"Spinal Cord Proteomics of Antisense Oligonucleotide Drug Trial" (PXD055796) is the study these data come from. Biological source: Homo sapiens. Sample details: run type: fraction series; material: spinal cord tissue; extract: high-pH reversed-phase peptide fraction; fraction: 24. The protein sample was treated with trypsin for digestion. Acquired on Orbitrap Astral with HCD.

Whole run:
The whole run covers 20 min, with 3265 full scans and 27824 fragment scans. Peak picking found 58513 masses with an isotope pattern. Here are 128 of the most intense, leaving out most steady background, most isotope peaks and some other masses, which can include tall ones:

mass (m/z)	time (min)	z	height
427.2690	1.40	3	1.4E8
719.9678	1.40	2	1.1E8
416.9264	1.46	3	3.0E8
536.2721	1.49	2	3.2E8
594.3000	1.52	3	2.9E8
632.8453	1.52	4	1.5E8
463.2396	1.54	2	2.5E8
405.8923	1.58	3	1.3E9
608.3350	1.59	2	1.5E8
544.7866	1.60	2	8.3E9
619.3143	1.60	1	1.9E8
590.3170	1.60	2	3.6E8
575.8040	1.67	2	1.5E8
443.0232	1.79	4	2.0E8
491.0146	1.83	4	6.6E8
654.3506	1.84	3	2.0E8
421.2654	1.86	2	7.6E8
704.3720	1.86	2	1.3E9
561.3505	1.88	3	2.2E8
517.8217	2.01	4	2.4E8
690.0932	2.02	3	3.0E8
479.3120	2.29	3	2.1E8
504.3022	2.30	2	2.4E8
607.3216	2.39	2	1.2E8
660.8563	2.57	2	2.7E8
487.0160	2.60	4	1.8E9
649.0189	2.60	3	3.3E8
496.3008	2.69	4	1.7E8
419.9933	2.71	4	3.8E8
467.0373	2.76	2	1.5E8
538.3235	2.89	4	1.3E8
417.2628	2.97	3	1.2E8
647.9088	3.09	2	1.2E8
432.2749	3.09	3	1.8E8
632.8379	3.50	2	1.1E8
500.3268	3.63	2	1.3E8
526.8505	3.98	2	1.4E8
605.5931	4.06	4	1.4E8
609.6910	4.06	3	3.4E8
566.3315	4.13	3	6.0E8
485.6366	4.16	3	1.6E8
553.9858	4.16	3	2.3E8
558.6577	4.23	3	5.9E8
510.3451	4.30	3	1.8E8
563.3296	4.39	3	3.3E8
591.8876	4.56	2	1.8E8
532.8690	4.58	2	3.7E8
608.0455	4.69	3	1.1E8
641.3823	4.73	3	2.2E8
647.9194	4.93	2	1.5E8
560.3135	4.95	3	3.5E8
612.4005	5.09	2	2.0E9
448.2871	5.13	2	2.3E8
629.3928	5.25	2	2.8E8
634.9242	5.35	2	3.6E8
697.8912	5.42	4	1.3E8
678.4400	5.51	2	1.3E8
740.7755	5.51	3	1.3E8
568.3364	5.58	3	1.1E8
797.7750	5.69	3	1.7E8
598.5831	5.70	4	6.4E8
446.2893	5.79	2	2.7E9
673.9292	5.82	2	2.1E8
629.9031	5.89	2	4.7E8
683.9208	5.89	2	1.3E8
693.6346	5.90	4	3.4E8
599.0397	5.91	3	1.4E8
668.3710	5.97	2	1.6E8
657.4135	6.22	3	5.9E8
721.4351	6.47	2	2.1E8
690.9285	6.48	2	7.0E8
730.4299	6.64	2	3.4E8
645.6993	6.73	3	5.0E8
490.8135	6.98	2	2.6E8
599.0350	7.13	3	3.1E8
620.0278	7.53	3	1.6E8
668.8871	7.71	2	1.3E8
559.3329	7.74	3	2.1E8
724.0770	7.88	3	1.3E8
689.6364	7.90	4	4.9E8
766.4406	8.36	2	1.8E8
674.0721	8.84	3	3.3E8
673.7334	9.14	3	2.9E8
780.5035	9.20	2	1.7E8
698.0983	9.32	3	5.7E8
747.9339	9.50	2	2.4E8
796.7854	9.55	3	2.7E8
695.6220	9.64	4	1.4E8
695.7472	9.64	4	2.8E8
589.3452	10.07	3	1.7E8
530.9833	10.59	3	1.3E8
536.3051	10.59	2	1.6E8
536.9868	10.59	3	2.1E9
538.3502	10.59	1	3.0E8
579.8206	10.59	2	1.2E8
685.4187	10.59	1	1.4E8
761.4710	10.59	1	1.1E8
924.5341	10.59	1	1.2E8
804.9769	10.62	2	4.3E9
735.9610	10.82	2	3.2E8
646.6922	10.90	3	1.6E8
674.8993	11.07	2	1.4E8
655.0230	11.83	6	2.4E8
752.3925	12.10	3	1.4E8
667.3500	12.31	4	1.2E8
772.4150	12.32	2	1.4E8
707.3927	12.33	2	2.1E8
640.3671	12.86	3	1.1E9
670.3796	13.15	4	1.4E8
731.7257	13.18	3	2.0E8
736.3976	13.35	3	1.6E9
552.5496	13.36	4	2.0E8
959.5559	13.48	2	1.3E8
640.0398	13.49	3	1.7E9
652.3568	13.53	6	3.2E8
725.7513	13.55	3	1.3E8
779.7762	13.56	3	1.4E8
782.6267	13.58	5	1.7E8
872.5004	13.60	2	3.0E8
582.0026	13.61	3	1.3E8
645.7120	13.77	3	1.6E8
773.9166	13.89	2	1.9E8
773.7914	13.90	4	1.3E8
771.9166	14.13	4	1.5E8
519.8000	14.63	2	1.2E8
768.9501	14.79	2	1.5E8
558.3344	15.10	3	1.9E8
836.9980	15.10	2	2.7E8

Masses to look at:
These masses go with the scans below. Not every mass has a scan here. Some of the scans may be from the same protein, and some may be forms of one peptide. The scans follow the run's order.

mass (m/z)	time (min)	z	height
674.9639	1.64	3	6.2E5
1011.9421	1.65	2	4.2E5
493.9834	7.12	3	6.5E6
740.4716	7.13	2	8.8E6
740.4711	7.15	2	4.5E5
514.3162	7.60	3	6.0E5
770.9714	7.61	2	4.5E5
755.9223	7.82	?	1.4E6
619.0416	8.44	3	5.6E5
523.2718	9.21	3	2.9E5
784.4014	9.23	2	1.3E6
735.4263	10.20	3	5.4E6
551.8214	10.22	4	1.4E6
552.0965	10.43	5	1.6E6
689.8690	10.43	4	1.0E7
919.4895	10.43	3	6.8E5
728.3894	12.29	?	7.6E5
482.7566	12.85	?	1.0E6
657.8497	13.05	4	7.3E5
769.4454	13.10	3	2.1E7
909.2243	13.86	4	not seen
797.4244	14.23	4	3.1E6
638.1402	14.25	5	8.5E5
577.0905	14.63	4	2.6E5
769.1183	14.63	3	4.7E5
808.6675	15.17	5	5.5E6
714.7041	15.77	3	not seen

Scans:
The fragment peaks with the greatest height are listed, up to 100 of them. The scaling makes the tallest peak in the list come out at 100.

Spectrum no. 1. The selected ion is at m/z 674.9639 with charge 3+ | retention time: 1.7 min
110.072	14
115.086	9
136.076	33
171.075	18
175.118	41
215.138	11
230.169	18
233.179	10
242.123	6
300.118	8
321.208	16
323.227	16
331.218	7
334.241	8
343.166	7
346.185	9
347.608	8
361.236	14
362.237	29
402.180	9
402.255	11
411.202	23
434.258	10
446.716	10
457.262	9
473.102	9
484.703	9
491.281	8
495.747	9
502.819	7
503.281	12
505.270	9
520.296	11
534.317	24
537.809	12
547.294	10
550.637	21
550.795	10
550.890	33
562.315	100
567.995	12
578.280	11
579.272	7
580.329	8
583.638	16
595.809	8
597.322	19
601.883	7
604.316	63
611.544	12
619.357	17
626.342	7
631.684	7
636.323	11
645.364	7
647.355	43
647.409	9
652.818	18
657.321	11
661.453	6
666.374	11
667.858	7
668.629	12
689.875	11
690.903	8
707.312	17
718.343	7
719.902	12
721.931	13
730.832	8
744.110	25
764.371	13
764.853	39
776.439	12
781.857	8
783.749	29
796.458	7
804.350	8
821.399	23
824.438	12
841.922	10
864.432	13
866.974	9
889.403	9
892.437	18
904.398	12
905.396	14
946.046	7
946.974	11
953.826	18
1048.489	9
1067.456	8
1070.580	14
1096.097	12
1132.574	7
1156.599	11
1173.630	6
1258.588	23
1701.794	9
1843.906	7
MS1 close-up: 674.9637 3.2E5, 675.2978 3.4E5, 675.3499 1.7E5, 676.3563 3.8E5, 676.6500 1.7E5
Ions assigned: y1 +R (175.118); y5 (578.280); y6 +E (707.312); y8++ +TC[Carbamidomethyl] (484.703); b1 +[TMTpro]-E (434.258); b3 +SD (636.323); b4 +Q (764.371); b5 +G (821.399); b6 +A (892.437); y3-NH3 (343.166); y8-CH4SO (904.398); y9-CH4SO (1067.456); b2-H2O (503.281); imm(Y) (136.076)
Call: [TMTpro]-ESDQGAYTC[Carbamidomethyl]EAM[Oxidation]NAR
Confidence: good
Runners-up: none

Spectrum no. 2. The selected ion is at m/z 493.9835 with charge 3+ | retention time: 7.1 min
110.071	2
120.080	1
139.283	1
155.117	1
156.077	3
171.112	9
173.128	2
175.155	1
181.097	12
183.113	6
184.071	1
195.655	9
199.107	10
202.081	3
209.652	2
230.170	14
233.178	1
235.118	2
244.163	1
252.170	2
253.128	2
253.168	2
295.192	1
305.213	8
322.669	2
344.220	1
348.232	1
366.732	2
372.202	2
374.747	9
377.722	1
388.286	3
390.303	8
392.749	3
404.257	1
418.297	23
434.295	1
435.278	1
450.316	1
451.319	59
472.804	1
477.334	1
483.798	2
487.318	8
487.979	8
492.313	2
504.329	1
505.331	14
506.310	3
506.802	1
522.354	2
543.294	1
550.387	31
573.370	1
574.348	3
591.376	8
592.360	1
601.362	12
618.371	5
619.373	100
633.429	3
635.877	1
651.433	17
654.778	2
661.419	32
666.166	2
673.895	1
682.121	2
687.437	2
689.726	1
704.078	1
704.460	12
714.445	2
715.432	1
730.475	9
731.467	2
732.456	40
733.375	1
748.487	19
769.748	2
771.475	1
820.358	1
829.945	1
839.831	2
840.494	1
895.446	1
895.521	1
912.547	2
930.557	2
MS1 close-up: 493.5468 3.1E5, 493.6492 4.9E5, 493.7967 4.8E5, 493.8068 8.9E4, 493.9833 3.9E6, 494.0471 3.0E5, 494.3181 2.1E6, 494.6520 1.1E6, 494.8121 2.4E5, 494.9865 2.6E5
Ions assigned: y1 +K[TMTpro] (451.319); y2 +V (550.387); y3 +T (651.433); y4 +P (748.487); y4++ (374.747); b1 +[TMTpro]-I (418.297); b2 +S (505.331); b3 +N (619.373); b4 +L (732.456); b6 +PT (930.557); y1-NH3 (434.295); y3-H2O (633.429); y4-H2O (730.475); y4-NH3 (731.467); b2-H2O (487.318); b3-H2O (601.362); b4-H2O (714.445); b4-NH3 (715.432); b6-H2O (912.547); a1 (390.303); a2 (477.334); a3 (591.376); a4 (704.460); precursor-H2O+++ (487.979); internal PT-CO (171.112); internal PT-H2O (181.097); internal SN-H2O (184.071); internal PT (199.107); internal SN (202.081); cleaved tag (305.213)
Call: [TMTpro]-ISNLPTVK[TMTpro]
Confidence: firm
Runners-up: none

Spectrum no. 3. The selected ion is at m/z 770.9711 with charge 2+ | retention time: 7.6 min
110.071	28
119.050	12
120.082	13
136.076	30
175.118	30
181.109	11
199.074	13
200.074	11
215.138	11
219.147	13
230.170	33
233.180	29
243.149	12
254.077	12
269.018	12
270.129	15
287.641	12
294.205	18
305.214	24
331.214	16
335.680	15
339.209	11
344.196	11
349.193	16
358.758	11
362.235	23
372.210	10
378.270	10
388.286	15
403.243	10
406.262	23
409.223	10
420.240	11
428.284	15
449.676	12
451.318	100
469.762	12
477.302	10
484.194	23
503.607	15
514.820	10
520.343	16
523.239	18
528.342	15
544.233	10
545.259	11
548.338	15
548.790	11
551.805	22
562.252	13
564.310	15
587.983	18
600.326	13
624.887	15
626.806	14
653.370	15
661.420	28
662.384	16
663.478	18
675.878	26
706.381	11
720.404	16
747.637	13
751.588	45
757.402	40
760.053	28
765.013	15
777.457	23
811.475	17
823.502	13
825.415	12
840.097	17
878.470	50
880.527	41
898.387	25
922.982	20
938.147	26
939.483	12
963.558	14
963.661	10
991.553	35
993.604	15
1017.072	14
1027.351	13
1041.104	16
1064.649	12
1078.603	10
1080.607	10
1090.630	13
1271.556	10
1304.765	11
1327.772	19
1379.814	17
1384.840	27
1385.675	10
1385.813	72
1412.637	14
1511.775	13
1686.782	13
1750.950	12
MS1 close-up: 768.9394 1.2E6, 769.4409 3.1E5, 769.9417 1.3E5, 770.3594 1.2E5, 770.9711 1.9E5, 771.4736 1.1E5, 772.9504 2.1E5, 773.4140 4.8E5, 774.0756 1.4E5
Ions assigned: y1 +K[TMTpro] (451.318); y3 +LV (663.478); y4 +C[Carbamidomethyl] (823.502); y5 +G (880.527); y6 +L (993.604); y7 +A (1064.649); b1 +[TMTpro]-T (406.262); b2 +A (477.302); b3 +A (548.338); b4 +L (661.420); b6 +GC[Carbamidomethyl] (878.470); b7 +L (991.553); b8 +V (1090.630); a1 (378.270); a3 (520.343); a7 (963.558); cleaved tag (305.214)
Call: [TMTpro]-TAALGC[Carbamidomethyl]LVK[TMTpro]
Confidence: firm
Runners-up: none

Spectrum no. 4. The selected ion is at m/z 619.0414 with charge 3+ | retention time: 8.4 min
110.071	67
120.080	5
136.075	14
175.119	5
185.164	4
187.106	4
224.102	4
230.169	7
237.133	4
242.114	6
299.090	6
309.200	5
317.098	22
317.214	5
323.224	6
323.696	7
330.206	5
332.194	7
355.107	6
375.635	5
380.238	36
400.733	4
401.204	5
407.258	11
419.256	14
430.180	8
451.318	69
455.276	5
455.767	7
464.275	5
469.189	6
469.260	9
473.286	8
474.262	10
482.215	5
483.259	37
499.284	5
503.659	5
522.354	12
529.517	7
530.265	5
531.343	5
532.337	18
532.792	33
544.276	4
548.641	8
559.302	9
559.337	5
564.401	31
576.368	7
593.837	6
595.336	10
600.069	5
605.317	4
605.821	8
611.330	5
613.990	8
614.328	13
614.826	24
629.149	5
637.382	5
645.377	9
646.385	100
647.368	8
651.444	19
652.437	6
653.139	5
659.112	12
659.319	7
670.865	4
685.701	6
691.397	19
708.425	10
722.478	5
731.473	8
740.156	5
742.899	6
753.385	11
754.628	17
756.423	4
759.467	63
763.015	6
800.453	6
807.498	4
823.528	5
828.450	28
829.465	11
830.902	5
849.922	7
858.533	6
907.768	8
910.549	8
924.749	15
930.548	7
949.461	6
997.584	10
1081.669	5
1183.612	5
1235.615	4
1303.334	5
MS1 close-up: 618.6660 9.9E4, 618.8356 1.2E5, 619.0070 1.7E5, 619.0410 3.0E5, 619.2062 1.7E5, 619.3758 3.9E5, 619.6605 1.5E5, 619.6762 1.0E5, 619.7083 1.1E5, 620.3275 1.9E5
Ions assigned: y1 +K[TMTpro] (451.318); y2 +I (564.401); y4 +AS (722.478); y5 +T (823.528); y6 +S (910.549); y7 +S (997.584); b1 +[TMTpro]-N (419.256); b2 +L (532.337); b3 +N (646.385); b4 +L (759.467); b5 +V (858.533); y3-H2O++ (317.214); a4 (731.473)
Call: [TMTpro]-NLNLVSSTASIK[TMTpro]
Confidence: firm
Runners-up: none

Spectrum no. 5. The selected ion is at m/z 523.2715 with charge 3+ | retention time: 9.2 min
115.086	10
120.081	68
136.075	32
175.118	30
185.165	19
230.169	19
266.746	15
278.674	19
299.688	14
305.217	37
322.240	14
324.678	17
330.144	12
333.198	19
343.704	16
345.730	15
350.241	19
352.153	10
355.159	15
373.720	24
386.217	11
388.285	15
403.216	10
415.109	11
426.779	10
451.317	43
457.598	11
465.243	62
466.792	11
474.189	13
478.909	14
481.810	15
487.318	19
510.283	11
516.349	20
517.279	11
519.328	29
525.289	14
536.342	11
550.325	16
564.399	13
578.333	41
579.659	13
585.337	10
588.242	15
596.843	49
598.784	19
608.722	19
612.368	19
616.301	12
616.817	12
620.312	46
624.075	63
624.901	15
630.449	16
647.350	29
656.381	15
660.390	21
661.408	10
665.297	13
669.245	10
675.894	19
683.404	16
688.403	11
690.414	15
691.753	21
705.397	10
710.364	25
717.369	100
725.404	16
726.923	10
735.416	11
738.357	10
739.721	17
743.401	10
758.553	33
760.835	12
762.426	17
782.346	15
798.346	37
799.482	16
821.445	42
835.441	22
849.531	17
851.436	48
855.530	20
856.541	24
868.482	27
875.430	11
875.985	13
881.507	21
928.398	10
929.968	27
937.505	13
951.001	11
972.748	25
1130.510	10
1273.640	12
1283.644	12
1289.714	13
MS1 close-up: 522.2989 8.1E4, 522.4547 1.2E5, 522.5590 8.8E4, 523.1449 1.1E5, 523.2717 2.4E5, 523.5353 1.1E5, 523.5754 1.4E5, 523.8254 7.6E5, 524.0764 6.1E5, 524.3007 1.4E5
Ions assigned: y1 +R (175.118); y6 (620.312); y7 +P (717.369); b1 +[TMTpro]-C[Carbamidomethyl] (465.243); b2 +L (578.333); b3 +C[Carbamidomethyl] (738.357); b4 +L (851.436); a3 (710.364); imm(F) (120.081)
Call: [TMTpro]-C[Carbamidomethyl]LC[Carbamidomethyl]LPGFSGPR
Confidence: firm
Runners-up: none

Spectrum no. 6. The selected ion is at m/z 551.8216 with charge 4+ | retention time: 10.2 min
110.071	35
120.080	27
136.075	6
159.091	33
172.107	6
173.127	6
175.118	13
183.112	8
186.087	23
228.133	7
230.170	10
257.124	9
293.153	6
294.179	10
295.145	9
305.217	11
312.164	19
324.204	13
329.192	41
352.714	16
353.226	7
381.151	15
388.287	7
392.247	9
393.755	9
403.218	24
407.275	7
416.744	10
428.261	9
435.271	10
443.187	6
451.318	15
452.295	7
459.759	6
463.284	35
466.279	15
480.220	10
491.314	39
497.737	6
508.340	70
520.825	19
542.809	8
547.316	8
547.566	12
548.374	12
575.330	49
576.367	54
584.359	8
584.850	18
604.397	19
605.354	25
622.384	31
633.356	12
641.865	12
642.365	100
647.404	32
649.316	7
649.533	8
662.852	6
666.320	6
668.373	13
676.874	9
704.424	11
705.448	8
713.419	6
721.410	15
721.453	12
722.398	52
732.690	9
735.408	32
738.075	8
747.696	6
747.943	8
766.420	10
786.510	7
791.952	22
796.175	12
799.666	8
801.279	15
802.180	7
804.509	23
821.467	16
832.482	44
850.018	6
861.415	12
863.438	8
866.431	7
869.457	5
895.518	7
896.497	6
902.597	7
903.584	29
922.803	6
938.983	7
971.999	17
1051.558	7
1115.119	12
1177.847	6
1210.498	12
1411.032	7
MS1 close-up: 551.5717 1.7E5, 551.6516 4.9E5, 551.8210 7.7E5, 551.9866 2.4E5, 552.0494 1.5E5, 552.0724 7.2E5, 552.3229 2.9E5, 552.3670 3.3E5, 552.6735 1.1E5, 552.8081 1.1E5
Ions assigned: y1 +K[TMTpro] (451.318); y2 +G (508.340); y3 +N (622.384); b1 +[TMTpro]-S (392.247); b2 +V (491.314); b3 +L (604.397); b4 +T (705.448); b5 +V (804.509); b6 +V (903.584); b7++ +H (520.825); b8++ +Q (584.850); b9++ +D (642.365); b10++ +W (735.408); b11++ +L (791.952); y3-NH3 (605.354); b5-H2O (786.510); b9-H2O++ (633.356); precursor-H2O++++ (547.316); precursor-NH3++++ (547.566); internal HQD (381.151); internal VHQD (480.220); imm(H) (110.071); imm(W) (159.091)
Call: [TMTpro]-SVLTVVHQDWLNGK[TMTpro]
Confidence: firm
Runners-up: none

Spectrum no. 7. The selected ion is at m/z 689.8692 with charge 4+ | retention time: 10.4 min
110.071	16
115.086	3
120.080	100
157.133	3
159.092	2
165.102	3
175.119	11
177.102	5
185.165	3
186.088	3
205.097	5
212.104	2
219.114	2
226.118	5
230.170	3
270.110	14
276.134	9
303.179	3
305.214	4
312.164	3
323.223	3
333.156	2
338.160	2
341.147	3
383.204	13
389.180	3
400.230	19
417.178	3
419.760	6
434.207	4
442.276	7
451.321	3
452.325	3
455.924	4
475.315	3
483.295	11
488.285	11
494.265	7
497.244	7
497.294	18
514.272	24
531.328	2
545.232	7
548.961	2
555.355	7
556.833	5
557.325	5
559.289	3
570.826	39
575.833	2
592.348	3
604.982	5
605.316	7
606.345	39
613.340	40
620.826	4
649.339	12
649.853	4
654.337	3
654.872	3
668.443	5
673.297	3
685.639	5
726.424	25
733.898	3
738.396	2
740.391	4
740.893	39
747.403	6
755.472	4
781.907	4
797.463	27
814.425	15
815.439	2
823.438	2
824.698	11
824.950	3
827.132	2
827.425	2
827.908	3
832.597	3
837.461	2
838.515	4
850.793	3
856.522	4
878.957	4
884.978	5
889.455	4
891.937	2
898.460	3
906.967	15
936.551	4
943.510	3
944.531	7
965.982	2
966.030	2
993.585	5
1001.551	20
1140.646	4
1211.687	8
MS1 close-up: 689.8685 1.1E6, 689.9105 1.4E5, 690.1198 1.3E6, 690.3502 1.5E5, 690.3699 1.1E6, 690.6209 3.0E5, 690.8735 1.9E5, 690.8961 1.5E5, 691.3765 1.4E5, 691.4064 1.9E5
Ions assigned: y1 +R (175.119); y2 +Q (303.179); y3 +P (400.230); y4 +N (514.272); y5 +V (613.340); y6 +L (726.424); y7 +A (797.463); y8 +F (944.531); y9 +G (1001.551); b1 +[TMTpro]-H (442.276); b2 +L (555.355); b3 +I (668.443); b4 +S (755.472); b5 +T (856.522); b6 +H (993.585); b6++ (497.294); b7 +F (1140.646); b7++ (570.826); b8 +A (1211.687); b8++ (606.345); b9++ +P (654.872); b10+++ +G (455.924); b11++ +D (740.893); b11+++ (494.265); b12++ +F (814.425); b14++ +QG (906.967); b14+++ (604.982); y3-NH3 (383.204); y4-NH3 (497.244); b5-H2O (838.515); b5-H2O++ (419.760); b6-H2O++ (488.285); b14-NH3++ (898.460); internal GF-CO (177.102); internal QG (186.088); internal GF (205.097); internal NP (212.104); internal FA (219.114); internal PQ (226.118); internal PGD (270.110); internal FQ (276.134); internal FQG (333.156); internal APGD (341.147); internal PGDF (417.178); internal PGDFQ (545.232); imm(H) (110.071); imm(F) (120.080); cleaved tag (305.214); b14+++ isotope (605.316)
Call: [TMTpro]-HLISTHFAPGDFQGFALVNPQR
Confidence: firm
Runners-up: none

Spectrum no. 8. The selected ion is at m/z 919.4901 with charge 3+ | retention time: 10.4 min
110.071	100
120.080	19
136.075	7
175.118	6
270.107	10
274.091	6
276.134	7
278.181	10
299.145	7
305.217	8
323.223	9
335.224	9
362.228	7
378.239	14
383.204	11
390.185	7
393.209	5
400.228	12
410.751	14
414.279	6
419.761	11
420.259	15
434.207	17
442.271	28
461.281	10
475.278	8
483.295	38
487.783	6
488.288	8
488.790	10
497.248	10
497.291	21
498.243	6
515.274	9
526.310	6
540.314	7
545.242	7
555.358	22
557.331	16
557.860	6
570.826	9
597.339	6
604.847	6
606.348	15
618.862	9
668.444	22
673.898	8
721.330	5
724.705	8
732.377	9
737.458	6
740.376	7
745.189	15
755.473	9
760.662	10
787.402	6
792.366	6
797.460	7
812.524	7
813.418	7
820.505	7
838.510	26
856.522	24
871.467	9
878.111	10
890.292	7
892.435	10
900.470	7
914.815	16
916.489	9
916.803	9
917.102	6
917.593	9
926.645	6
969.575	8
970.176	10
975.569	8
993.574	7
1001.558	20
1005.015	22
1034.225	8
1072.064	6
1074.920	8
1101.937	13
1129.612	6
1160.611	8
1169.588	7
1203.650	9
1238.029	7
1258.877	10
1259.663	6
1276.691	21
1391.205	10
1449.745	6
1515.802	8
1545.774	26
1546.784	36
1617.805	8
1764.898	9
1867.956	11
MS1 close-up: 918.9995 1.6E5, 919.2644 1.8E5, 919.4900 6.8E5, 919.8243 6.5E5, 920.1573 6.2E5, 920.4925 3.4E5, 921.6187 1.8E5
The same neutral mass as scan 7, at another charge and at about the same time. Recurring here: scan 7's b6, b6++, b7++, b8++, y1, y3, y7 and y9.
Ions assigned: y1 +R (175.118); y3 +PQ (400.228); y7 (797.460); y9 +GF (1001.558); y10 +Q (1129.612); y11 +F (1276.691); y14 +PGD (1545.774); b1 +[TMTpro]-H (442.271); b2 +L (555.358); b2++ (278.181); b3 +I (668.444); b4 +S (755.473); b4++ (378.239); b5 +T (856.522); b6 +H (993.574); b6++ (497.291); b7++ +F (570.826); b8++ +A (606.348); y3-NH3 (383.204); y4-NH3 (497.248); y11-NH3 (1259.663); b4-H2O (737.458); b5-H2O (838.510); b5-H2O++ (419.761); b6-H2O (975.569); b6-H2O++ (488.288); b8-H2O++ (597.339); a1 (414.279); internal PGD (270.107); internal FQ (276.134); imm(H) (110.071); imm(F) (120.080); b6-H2O++ isotope (488.790); y14 isotope (1546.784)
Call: [TMTpro]-HLISTHFAPGDFQGFALVNPQR
Confidence: firm
Runners-up: none

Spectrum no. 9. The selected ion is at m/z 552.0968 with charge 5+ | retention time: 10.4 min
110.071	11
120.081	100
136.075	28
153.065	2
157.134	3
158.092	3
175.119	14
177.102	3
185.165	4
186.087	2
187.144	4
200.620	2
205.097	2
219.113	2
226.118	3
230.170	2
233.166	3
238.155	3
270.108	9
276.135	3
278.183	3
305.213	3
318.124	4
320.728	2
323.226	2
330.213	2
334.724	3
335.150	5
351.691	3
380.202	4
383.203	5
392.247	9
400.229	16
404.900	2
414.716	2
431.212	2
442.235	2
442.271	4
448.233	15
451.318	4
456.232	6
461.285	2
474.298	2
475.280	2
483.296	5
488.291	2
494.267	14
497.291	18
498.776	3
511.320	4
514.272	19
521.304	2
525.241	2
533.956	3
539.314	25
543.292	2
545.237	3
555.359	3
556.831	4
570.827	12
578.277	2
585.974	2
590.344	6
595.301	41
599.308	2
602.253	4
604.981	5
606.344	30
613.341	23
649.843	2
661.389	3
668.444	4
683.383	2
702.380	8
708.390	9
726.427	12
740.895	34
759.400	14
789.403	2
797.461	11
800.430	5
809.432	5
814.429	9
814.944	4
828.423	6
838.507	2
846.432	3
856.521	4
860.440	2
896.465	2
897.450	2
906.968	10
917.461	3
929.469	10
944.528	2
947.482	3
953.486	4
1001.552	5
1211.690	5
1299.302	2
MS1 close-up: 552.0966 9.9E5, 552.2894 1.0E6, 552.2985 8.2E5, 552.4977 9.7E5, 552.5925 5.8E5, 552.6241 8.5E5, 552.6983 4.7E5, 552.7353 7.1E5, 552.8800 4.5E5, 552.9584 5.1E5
The same neutral mass as scan 7, in a different charge state and at about the same time. Recurring here: scan 7's y1, y3, y4, y5, y6, y7, y8 and y9.
Ions assigned: y1 +R (175.119); y3 +PQ (400.229); y3++ (200.620); y4 +N (514.272); y5 +V (613.341); y6 +L (726.427); y7 +A (797.461); y8 +F (944.528); y9 +G (1001.552); b1 +[TMTpro]-H (442.271); b2 +L (555.359); b2++ (278.183); b3 +I (668.444); b3++ (334.724); b5 +ST (856.521); b6++ +H (497.291); b7++ +F (570.827); b8 +A (1211.690); b8++ (606.344); b10++ +PG (683.383); b11++ +D (740.895); b11+++ (494.267); b12++ +F (814.429); b12+++ (543.292); b13+++ +Q (585.974); b14++ +G (906.968); b14+++ (604.981); y1-NH3 (158.092); y3-NH3 (383.203); b5-H2O (838.507); b6-H2O++ (488.291); internal GF-CO (177.102); internal QG (186.087); internal GF (205.097); internal FA (219.113); internal PQ (226.118); internal PGD (270.108); internal FQ (276.135); internal PGDFQ (545.237); internal PGDFQG (602.253); imm(H) (110.071); imm(F) (120.081); cleaved tag (305.213)
Call: [TMTpro]-HLISTHFAPGDFQGFALVNPQR
Confidence: firm
Runners-up: none

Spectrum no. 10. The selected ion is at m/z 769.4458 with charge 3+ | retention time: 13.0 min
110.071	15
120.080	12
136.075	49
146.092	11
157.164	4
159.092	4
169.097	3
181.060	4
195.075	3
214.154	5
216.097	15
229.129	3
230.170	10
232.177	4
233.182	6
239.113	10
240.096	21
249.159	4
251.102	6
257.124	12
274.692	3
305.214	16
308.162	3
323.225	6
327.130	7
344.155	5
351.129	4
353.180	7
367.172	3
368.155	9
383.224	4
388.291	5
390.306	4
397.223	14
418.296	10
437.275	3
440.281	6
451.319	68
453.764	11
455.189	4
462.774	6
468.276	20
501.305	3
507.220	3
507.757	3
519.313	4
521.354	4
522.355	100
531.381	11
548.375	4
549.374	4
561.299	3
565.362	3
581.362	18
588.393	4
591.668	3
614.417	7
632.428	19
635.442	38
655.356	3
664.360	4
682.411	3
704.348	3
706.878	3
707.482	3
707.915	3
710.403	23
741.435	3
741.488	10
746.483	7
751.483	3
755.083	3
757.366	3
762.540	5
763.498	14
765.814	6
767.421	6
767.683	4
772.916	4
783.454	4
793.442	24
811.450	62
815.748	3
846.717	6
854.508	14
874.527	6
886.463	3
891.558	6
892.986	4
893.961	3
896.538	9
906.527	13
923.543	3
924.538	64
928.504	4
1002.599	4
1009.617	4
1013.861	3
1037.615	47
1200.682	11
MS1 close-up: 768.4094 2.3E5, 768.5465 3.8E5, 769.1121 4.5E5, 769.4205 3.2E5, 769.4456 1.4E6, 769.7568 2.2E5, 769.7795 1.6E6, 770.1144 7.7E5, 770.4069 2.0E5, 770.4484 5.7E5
Ions assigned: y1 +K[TMTpro] (451.319); y2 +A (522.355); y3 +L (635.442); y4 +Q (763.498); y5 +Q (891.558); b1 +[TMTpro]-Y (468.276); b2 +L (581.362); b3 +E (710.403); b4 +T (811.450); b5 +L (924.538); b6 +L (1037.615); b7 +Y (1200.682); y5-NH3 (874.527); b4-H2O (793.442); b5-H2O (906.527); a1 (440.281); a3 (682.411); a4 (783.454); a5 (896.538); a6 (1009.617); internal SQ (216.097); internal QQ-CO (229.129); internal YS (251.102); internal QQ (257.124); internal SQQ (344.155); internal YSQQ (507.220); imm(Y) (136.075); cleaved tag (305.214)
Call: [TMTpro]-YLETLLYSQQQLAK[TMTpro]
Confidence: firm
Runners-up: none

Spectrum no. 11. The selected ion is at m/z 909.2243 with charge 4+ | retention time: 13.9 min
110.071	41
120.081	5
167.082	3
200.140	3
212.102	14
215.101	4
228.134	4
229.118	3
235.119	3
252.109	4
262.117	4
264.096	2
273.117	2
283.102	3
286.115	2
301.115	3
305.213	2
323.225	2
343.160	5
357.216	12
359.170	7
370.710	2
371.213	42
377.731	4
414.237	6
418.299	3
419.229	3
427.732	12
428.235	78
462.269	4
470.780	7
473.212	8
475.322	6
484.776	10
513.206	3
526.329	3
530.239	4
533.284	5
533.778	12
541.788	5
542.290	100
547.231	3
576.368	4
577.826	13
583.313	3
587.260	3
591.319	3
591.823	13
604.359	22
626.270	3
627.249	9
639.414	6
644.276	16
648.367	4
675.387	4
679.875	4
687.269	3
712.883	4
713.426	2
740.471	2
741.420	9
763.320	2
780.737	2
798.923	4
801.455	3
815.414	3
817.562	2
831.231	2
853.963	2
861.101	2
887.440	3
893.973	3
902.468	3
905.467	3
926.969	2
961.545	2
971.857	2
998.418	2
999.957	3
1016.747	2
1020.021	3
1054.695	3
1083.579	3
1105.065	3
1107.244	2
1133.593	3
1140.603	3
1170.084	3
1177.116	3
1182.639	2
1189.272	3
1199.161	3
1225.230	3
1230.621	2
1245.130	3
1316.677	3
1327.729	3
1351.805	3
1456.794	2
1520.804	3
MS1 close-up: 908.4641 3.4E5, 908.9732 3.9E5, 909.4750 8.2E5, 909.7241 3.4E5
Ions assigned: no ion series assigned
Call: not identified

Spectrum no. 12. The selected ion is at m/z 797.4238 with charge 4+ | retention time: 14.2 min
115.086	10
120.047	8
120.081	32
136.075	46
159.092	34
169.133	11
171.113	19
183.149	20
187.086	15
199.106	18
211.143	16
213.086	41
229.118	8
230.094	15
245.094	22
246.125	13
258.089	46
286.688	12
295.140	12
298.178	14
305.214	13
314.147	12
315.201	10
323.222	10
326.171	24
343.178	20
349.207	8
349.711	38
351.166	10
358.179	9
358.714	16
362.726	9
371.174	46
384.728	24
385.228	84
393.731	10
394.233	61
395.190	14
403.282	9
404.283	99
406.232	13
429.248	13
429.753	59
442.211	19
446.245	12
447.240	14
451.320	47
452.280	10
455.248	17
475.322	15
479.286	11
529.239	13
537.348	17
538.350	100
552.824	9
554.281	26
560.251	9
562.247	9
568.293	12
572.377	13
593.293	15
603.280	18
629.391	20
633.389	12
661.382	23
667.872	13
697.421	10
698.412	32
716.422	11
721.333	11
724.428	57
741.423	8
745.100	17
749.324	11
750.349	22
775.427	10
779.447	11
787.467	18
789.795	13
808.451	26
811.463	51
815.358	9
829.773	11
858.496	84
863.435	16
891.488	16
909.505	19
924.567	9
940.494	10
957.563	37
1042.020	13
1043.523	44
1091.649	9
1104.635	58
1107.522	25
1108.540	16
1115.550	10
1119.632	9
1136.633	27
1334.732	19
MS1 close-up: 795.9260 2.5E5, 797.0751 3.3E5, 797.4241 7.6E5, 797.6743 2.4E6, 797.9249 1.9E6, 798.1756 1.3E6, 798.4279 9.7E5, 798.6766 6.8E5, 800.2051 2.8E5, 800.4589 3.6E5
Ions assigned: y1 +K[TMTpro] (451.320); y2 +S (538.350); y3 +W (724.428); y3++ (362.726); y4 +S (811.463); y4++ (406.232); y7 +PDI (1136.633); y9 +PT (1334.732); y9++ (667.872); y16++ (1042.020); y17++ +F (1115.550); b1 +[TMTpro]-V (404.283); b3 +PA (572.377); b4 +G (629.391); b5 +S (716.422); b6 +A (787.467); b7 +A (858.496); b8 +V (957.563); b9 +F (1104.635); b5-H2O (698.412); internal PDI (326.171); internal PC[Carbamidomethyl]I (371.174); internal PC[Carbamidomethyl]IA (442.211); internal PC[Carbamidomethyl]IAS (529.239); imm(F) (120.081); imm(Y) (136.075); imm(W) (159.092); cleaved tag (305.214)
Call: [TMTpro]-VPAGSAAVFPC[Carbamidomethyl]IASGYPTPDISWSK[TMTpro]
Confidence: firm
Runners-up: none

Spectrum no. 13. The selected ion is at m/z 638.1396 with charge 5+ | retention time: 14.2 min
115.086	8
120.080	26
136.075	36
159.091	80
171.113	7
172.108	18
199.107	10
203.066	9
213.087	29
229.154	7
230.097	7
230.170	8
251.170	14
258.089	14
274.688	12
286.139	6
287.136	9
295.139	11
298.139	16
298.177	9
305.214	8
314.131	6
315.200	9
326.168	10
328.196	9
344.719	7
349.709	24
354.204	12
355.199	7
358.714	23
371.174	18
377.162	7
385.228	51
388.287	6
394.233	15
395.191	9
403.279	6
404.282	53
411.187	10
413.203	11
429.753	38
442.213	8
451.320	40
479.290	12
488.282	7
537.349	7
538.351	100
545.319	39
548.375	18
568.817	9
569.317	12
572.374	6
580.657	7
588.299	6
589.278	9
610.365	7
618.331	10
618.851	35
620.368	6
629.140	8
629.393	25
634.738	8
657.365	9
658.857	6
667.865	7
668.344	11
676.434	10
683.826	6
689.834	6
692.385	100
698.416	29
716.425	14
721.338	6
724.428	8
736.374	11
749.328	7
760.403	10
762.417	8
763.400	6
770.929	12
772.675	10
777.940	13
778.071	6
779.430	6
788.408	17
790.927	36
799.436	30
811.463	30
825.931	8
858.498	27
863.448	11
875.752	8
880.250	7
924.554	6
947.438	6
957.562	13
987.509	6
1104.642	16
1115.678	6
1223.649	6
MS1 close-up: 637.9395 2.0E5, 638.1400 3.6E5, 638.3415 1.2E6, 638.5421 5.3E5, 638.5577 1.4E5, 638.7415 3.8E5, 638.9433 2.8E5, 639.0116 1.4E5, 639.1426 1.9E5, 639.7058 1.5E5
The same neutral mass as scan 12, in a different charge state and at about the same time. Recurring here: that scan's b7, b8, b9, y1, y2, y3, y4 and y9++.
Ions assigned: y1 +K[TMTpro] (451.320); y2 +S (538.351); y3 +W (724.428); y4 +S (811.463); y5 +I (924.554); y7++ +PD (568.817); y9++ +PT (667.865); b1 +[TMTpro]-V (404.282); b3 +PA (572.374); b4 +G (629.393); b5 +S (716.425); b7 +AA (858.498); b8 +V (957.562); b9 +F (1104.642); y3-NH3++ (354.204); y9-H2O++ (658.857); b5-H2O (698.416); precursor-NH3^5 (634.738); internal AGSA (287.136); internal TPD (314.131); internal PDI (326.168); internal PC[Carbamidomethyl]I (371.174); internal PTPD (411.187); internal PDIS (413.203); internal PC[Carbamidomethyl]IA (442.213); imm(F) (120.080); imm(Y) (136.075); imm(W) (159.091); cleaved tag (305.214); y7++ isotope (569.317)
Call: [TMTpro]-VPAGSAAVFPC[Carbamidomethyl]IASGYPTPDISWSK[TMTpro]
Confidence: firm
Runners-up: none

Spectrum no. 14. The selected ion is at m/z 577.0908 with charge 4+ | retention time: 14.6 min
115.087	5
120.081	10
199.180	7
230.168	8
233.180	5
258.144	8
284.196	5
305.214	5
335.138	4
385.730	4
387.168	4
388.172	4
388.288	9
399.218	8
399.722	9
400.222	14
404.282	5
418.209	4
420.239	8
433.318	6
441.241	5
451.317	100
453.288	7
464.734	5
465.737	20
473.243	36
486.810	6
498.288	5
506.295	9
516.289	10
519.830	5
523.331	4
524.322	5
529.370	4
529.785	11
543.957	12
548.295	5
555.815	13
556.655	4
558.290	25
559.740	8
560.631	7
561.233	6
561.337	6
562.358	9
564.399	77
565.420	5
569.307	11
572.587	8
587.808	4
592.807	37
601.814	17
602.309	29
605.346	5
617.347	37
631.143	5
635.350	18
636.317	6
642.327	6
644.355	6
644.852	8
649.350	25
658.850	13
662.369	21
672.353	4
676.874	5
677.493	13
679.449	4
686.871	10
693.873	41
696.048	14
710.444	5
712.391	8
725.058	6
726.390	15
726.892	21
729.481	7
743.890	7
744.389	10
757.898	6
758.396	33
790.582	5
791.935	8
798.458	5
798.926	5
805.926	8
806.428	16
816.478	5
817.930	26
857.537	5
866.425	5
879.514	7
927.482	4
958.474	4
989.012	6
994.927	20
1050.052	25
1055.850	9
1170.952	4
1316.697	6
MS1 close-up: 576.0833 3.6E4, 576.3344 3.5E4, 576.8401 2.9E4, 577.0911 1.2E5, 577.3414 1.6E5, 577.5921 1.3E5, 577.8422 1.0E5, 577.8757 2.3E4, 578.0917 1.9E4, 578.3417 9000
Ions assigned: y1 +K[TMTpro] (451.317); y2 +L (564.399); y3 +L (677.493); y4 +I (790.582); y13++ (879.514); b1 +[TMTpro]-D (420.239); b3 +GA (548.295); b5 +LH (798.458); b5++ (399.722); b6++ +M[Oxidation] (473.243); b7++ +I (529.785); b8++ +G (558.290); b9++ +S (601.814); b11++ +LA (693.873); b12++ +E (758.396); b6-H2O (927.482); b9-H2O++ (592.807); b10-H2O++ (649.350); b13-H2O++ (805.926); precursor-H2O++++ (572.587); internal IGS (258.144); cleaved tag (305.214)
Call: [TMTpro]-DGALHM[Oxidation]IGSLAEILLK[TMTpro]
Confidence: firm
Runners-up: none

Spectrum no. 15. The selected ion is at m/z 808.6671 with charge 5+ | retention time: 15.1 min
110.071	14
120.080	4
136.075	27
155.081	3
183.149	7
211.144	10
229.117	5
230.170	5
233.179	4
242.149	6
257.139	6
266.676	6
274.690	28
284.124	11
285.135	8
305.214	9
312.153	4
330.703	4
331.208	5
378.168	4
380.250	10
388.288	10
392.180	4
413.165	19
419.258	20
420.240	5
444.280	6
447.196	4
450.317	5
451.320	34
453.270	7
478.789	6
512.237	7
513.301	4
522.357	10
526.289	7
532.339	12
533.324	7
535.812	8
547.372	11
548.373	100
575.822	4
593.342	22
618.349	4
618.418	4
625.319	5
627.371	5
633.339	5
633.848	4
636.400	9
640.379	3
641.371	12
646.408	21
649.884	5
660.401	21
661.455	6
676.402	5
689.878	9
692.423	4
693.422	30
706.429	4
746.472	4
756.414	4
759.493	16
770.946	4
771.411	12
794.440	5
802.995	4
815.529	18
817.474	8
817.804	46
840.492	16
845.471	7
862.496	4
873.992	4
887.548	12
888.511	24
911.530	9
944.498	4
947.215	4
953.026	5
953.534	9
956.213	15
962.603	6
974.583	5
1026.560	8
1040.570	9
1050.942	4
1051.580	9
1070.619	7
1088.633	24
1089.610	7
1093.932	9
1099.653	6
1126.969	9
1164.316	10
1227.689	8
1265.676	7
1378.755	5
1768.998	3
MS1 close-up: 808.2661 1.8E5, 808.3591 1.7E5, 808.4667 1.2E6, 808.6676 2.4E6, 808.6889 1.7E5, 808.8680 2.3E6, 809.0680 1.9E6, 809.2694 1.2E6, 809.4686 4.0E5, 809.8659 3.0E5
Ions assigned: y1 +K[TMTpro] (451.320); y2 +P (548.373); y2++ (274.690); y3 +I (661.455); y9++ (802.995); y22+++ (1050.942); y24+++ +LD (1126.969); b1 +[TMTpro]-N (419.258); b2 +L (532.339); b3 +Q (660.401); b5 +LD (888.511); b6 +Y (1051.580); b8 +VD (1265.676); b9 +L (1378.755); b13++ (953.026); b14++ +F (1026.560); b19+++ (956.213); b25+++ (1164.316); internal PGE (284.124); internal DYV (378.168); internal LDY (392.180); internal PGEE (413.165); internal PGEEV (512.237); internal PGEEVI (625.319); internal PVSVK[TMTpro] (815.529); imm(H) (110.071); imm(F) (120.080); imm(Y) (136.075); cleaved tag (305.214); b13++ isotope (953.534)
Call: [TMTpro]-NLQLDYVDLYLIHFPVSVK[TMTpro]PGEEVIPK[TMTpro] with an M+1 precursor
Confidence: firm
Runners-up: none

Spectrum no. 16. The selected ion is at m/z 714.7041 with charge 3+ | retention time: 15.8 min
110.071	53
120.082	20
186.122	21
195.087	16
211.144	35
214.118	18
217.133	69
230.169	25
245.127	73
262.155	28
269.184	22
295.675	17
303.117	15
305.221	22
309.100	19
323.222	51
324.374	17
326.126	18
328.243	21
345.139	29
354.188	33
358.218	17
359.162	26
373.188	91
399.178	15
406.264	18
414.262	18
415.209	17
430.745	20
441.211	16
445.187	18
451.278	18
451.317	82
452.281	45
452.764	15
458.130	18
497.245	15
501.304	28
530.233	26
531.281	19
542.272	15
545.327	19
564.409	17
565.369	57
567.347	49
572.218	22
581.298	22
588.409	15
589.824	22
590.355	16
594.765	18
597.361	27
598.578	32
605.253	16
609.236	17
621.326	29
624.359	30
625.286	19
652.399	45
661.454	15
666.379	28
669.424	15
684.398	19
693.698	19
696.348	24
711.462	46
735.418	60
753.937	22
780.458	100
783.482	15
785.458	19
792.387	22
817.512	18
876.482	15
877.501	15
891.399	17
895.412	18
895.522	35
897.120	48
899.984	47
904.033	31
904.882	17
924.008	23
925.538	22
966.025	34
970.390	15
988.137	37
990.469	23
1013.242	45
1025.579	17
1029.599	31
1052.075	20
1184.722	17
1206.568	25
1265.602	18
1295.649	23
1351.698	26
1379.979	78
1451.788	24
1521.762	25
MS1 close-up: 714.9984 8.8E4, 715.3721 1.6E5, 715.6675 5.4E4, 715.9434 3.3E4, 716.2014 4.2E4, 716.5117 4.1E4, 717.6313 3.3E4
Ions assigned: y4 (445.187); y8 (891.399); y9 +V (990.469); y11 +FQ (1265.602); b1 +[TMTpro]-F (452.281); b2 +L (565.369); b3 +S (652.399); b4 +Q (780.458); b5 +P (877.501); b10 (1451.788); y3-H2O (326.126); imm(H) (110.071); imm(F) (120.082)
Call: [TMTpro]-FLSQPFQVAEVFTGHM
Confidence: firm
Runners-up: none

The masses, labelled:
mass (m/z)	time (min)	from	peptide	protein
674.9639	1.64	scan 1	[TMTpro]-ESDQGAYTC[Carbamidomethyl]EAM[Oxidation]NAR	HSPG2
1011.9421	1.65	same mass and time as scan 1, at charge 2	[TMTpro]-ESDQGAYTC[Carbamidomethyl]EAM[Oxidation]NAR	HSPG2
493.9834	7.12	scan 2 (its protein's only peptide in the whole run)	[TMTpro]-ISNLPTVK[TMTpro]	GSTA1 (or a close relative) (rests on one peptide)
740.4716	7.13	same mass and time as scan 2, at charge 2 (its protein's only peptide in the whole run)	[TMTpro]-ISNLPTVK[TMTpro]	GSTA1 (or a close relative) (rests on one peptide)
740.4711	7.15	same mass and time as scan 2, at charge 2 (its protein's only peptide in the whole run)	[TMTpro]-ISNLPTVK[TMTpro]	GSTA1 (or a close relative) (rests on one peptide)
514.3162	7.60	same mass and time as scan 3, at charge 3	[TMTpro]-TAALGC[Carbamidomethyl]LVK[TMTpro]	IGHG2 (or a close relative)
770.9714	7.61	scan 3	[TMTpro]-TAALGC[Carbamidomethyl]LVK[TMTpro]	IGHG2 (or a close relative)
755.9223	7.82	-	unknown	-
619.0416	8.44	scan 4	[TMTpro]-NLNLVSSTASIK[TMTpro]	ARHGAP35
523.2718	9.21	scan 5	[TMTpro]-C[Carbamidomethyl]LC[Carbamidomethyl]LPGFSGPR	HSPG2
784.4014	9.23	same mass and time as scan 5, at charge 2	[TMTpro]-C[Carbamidomethyl]LC[Carbamidomethyl]LPGFSGPR	HSPG2
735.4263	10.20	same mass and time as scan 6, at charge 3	[TMTpro]-SVLTVVHQDWLNGK[TMTpro]	IGHG2
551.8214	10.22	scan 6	[TMTpro]-SVLTVVHQDWLNGK[TMTpro]	IGHG2
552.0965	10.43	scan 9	[TMTpro]-HLISTHFAPGDFQGFALVNPQR	HSPG2
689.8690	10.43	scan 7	[TMTpro]-HLISTHFAPGDFQGFALVNPQR	HSPG2
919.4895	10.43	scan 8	[TMTpro]-HLISTHFAPGDFQGFALVNPQR	HSPG2
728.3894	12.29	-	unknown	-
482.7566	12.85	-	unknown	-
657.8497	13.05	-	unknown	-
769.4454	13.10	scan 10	[TMTpro]-YLETLLYSQQQLAK[TMTpro]	SNX1
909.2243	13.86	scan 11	unknown	-
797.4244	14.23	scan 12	[TMTpro]-VPAGSAAVFPC[Carbamidomethyl]IASGYPTPDISWSK[TMTpro]	HSPG2
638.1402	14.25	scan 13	[TMTpro]-VPAGSAAVFPC[Carbamidomethyl]IASGYPTPDISWSK[TMTpro]	HSPG2
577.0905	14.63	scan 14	[TMTpro]-DGALHM[Oxidation]IGSLAEILLK[TMTpro]	IPO7
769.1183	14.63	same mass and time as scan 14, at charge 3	[TMTpro]-DGALHM[Oxidation]IGSLAEILLK[TMTpro]	IPO7
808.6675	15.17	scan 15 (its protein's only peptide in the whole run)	[TMTpro]-NLQLDYVDLYLIHFPVSVK[TMTpro]PGEEVIPK[TMTpro] with an M+1 precursor	AKR1C1 (or a close relative) (rests on one peptide)
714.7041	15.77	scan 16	[TMTpro]-FLSQPFQVAEVFTGHM	ATP5F1B

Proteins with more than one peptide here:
- Scans 1, 5, 7, 8, 9, 12 and 13: 4 peptides of Basement membrane-specific heparan sulfate proteoglycan core protein (HSPG2, P98160). These scans cover residues 471-485, 1342-1363, 3586-3610 and 4164-4174 of its 4391 residues.
- Scans 3 and 6: 2 peptides of Immunoglobulin heavy constant gamma 2 (IGHG2, P01859). These scans cover residues 22-30 and 183-196 of its 395 residues. 1 of the peptides could also come from a close relative.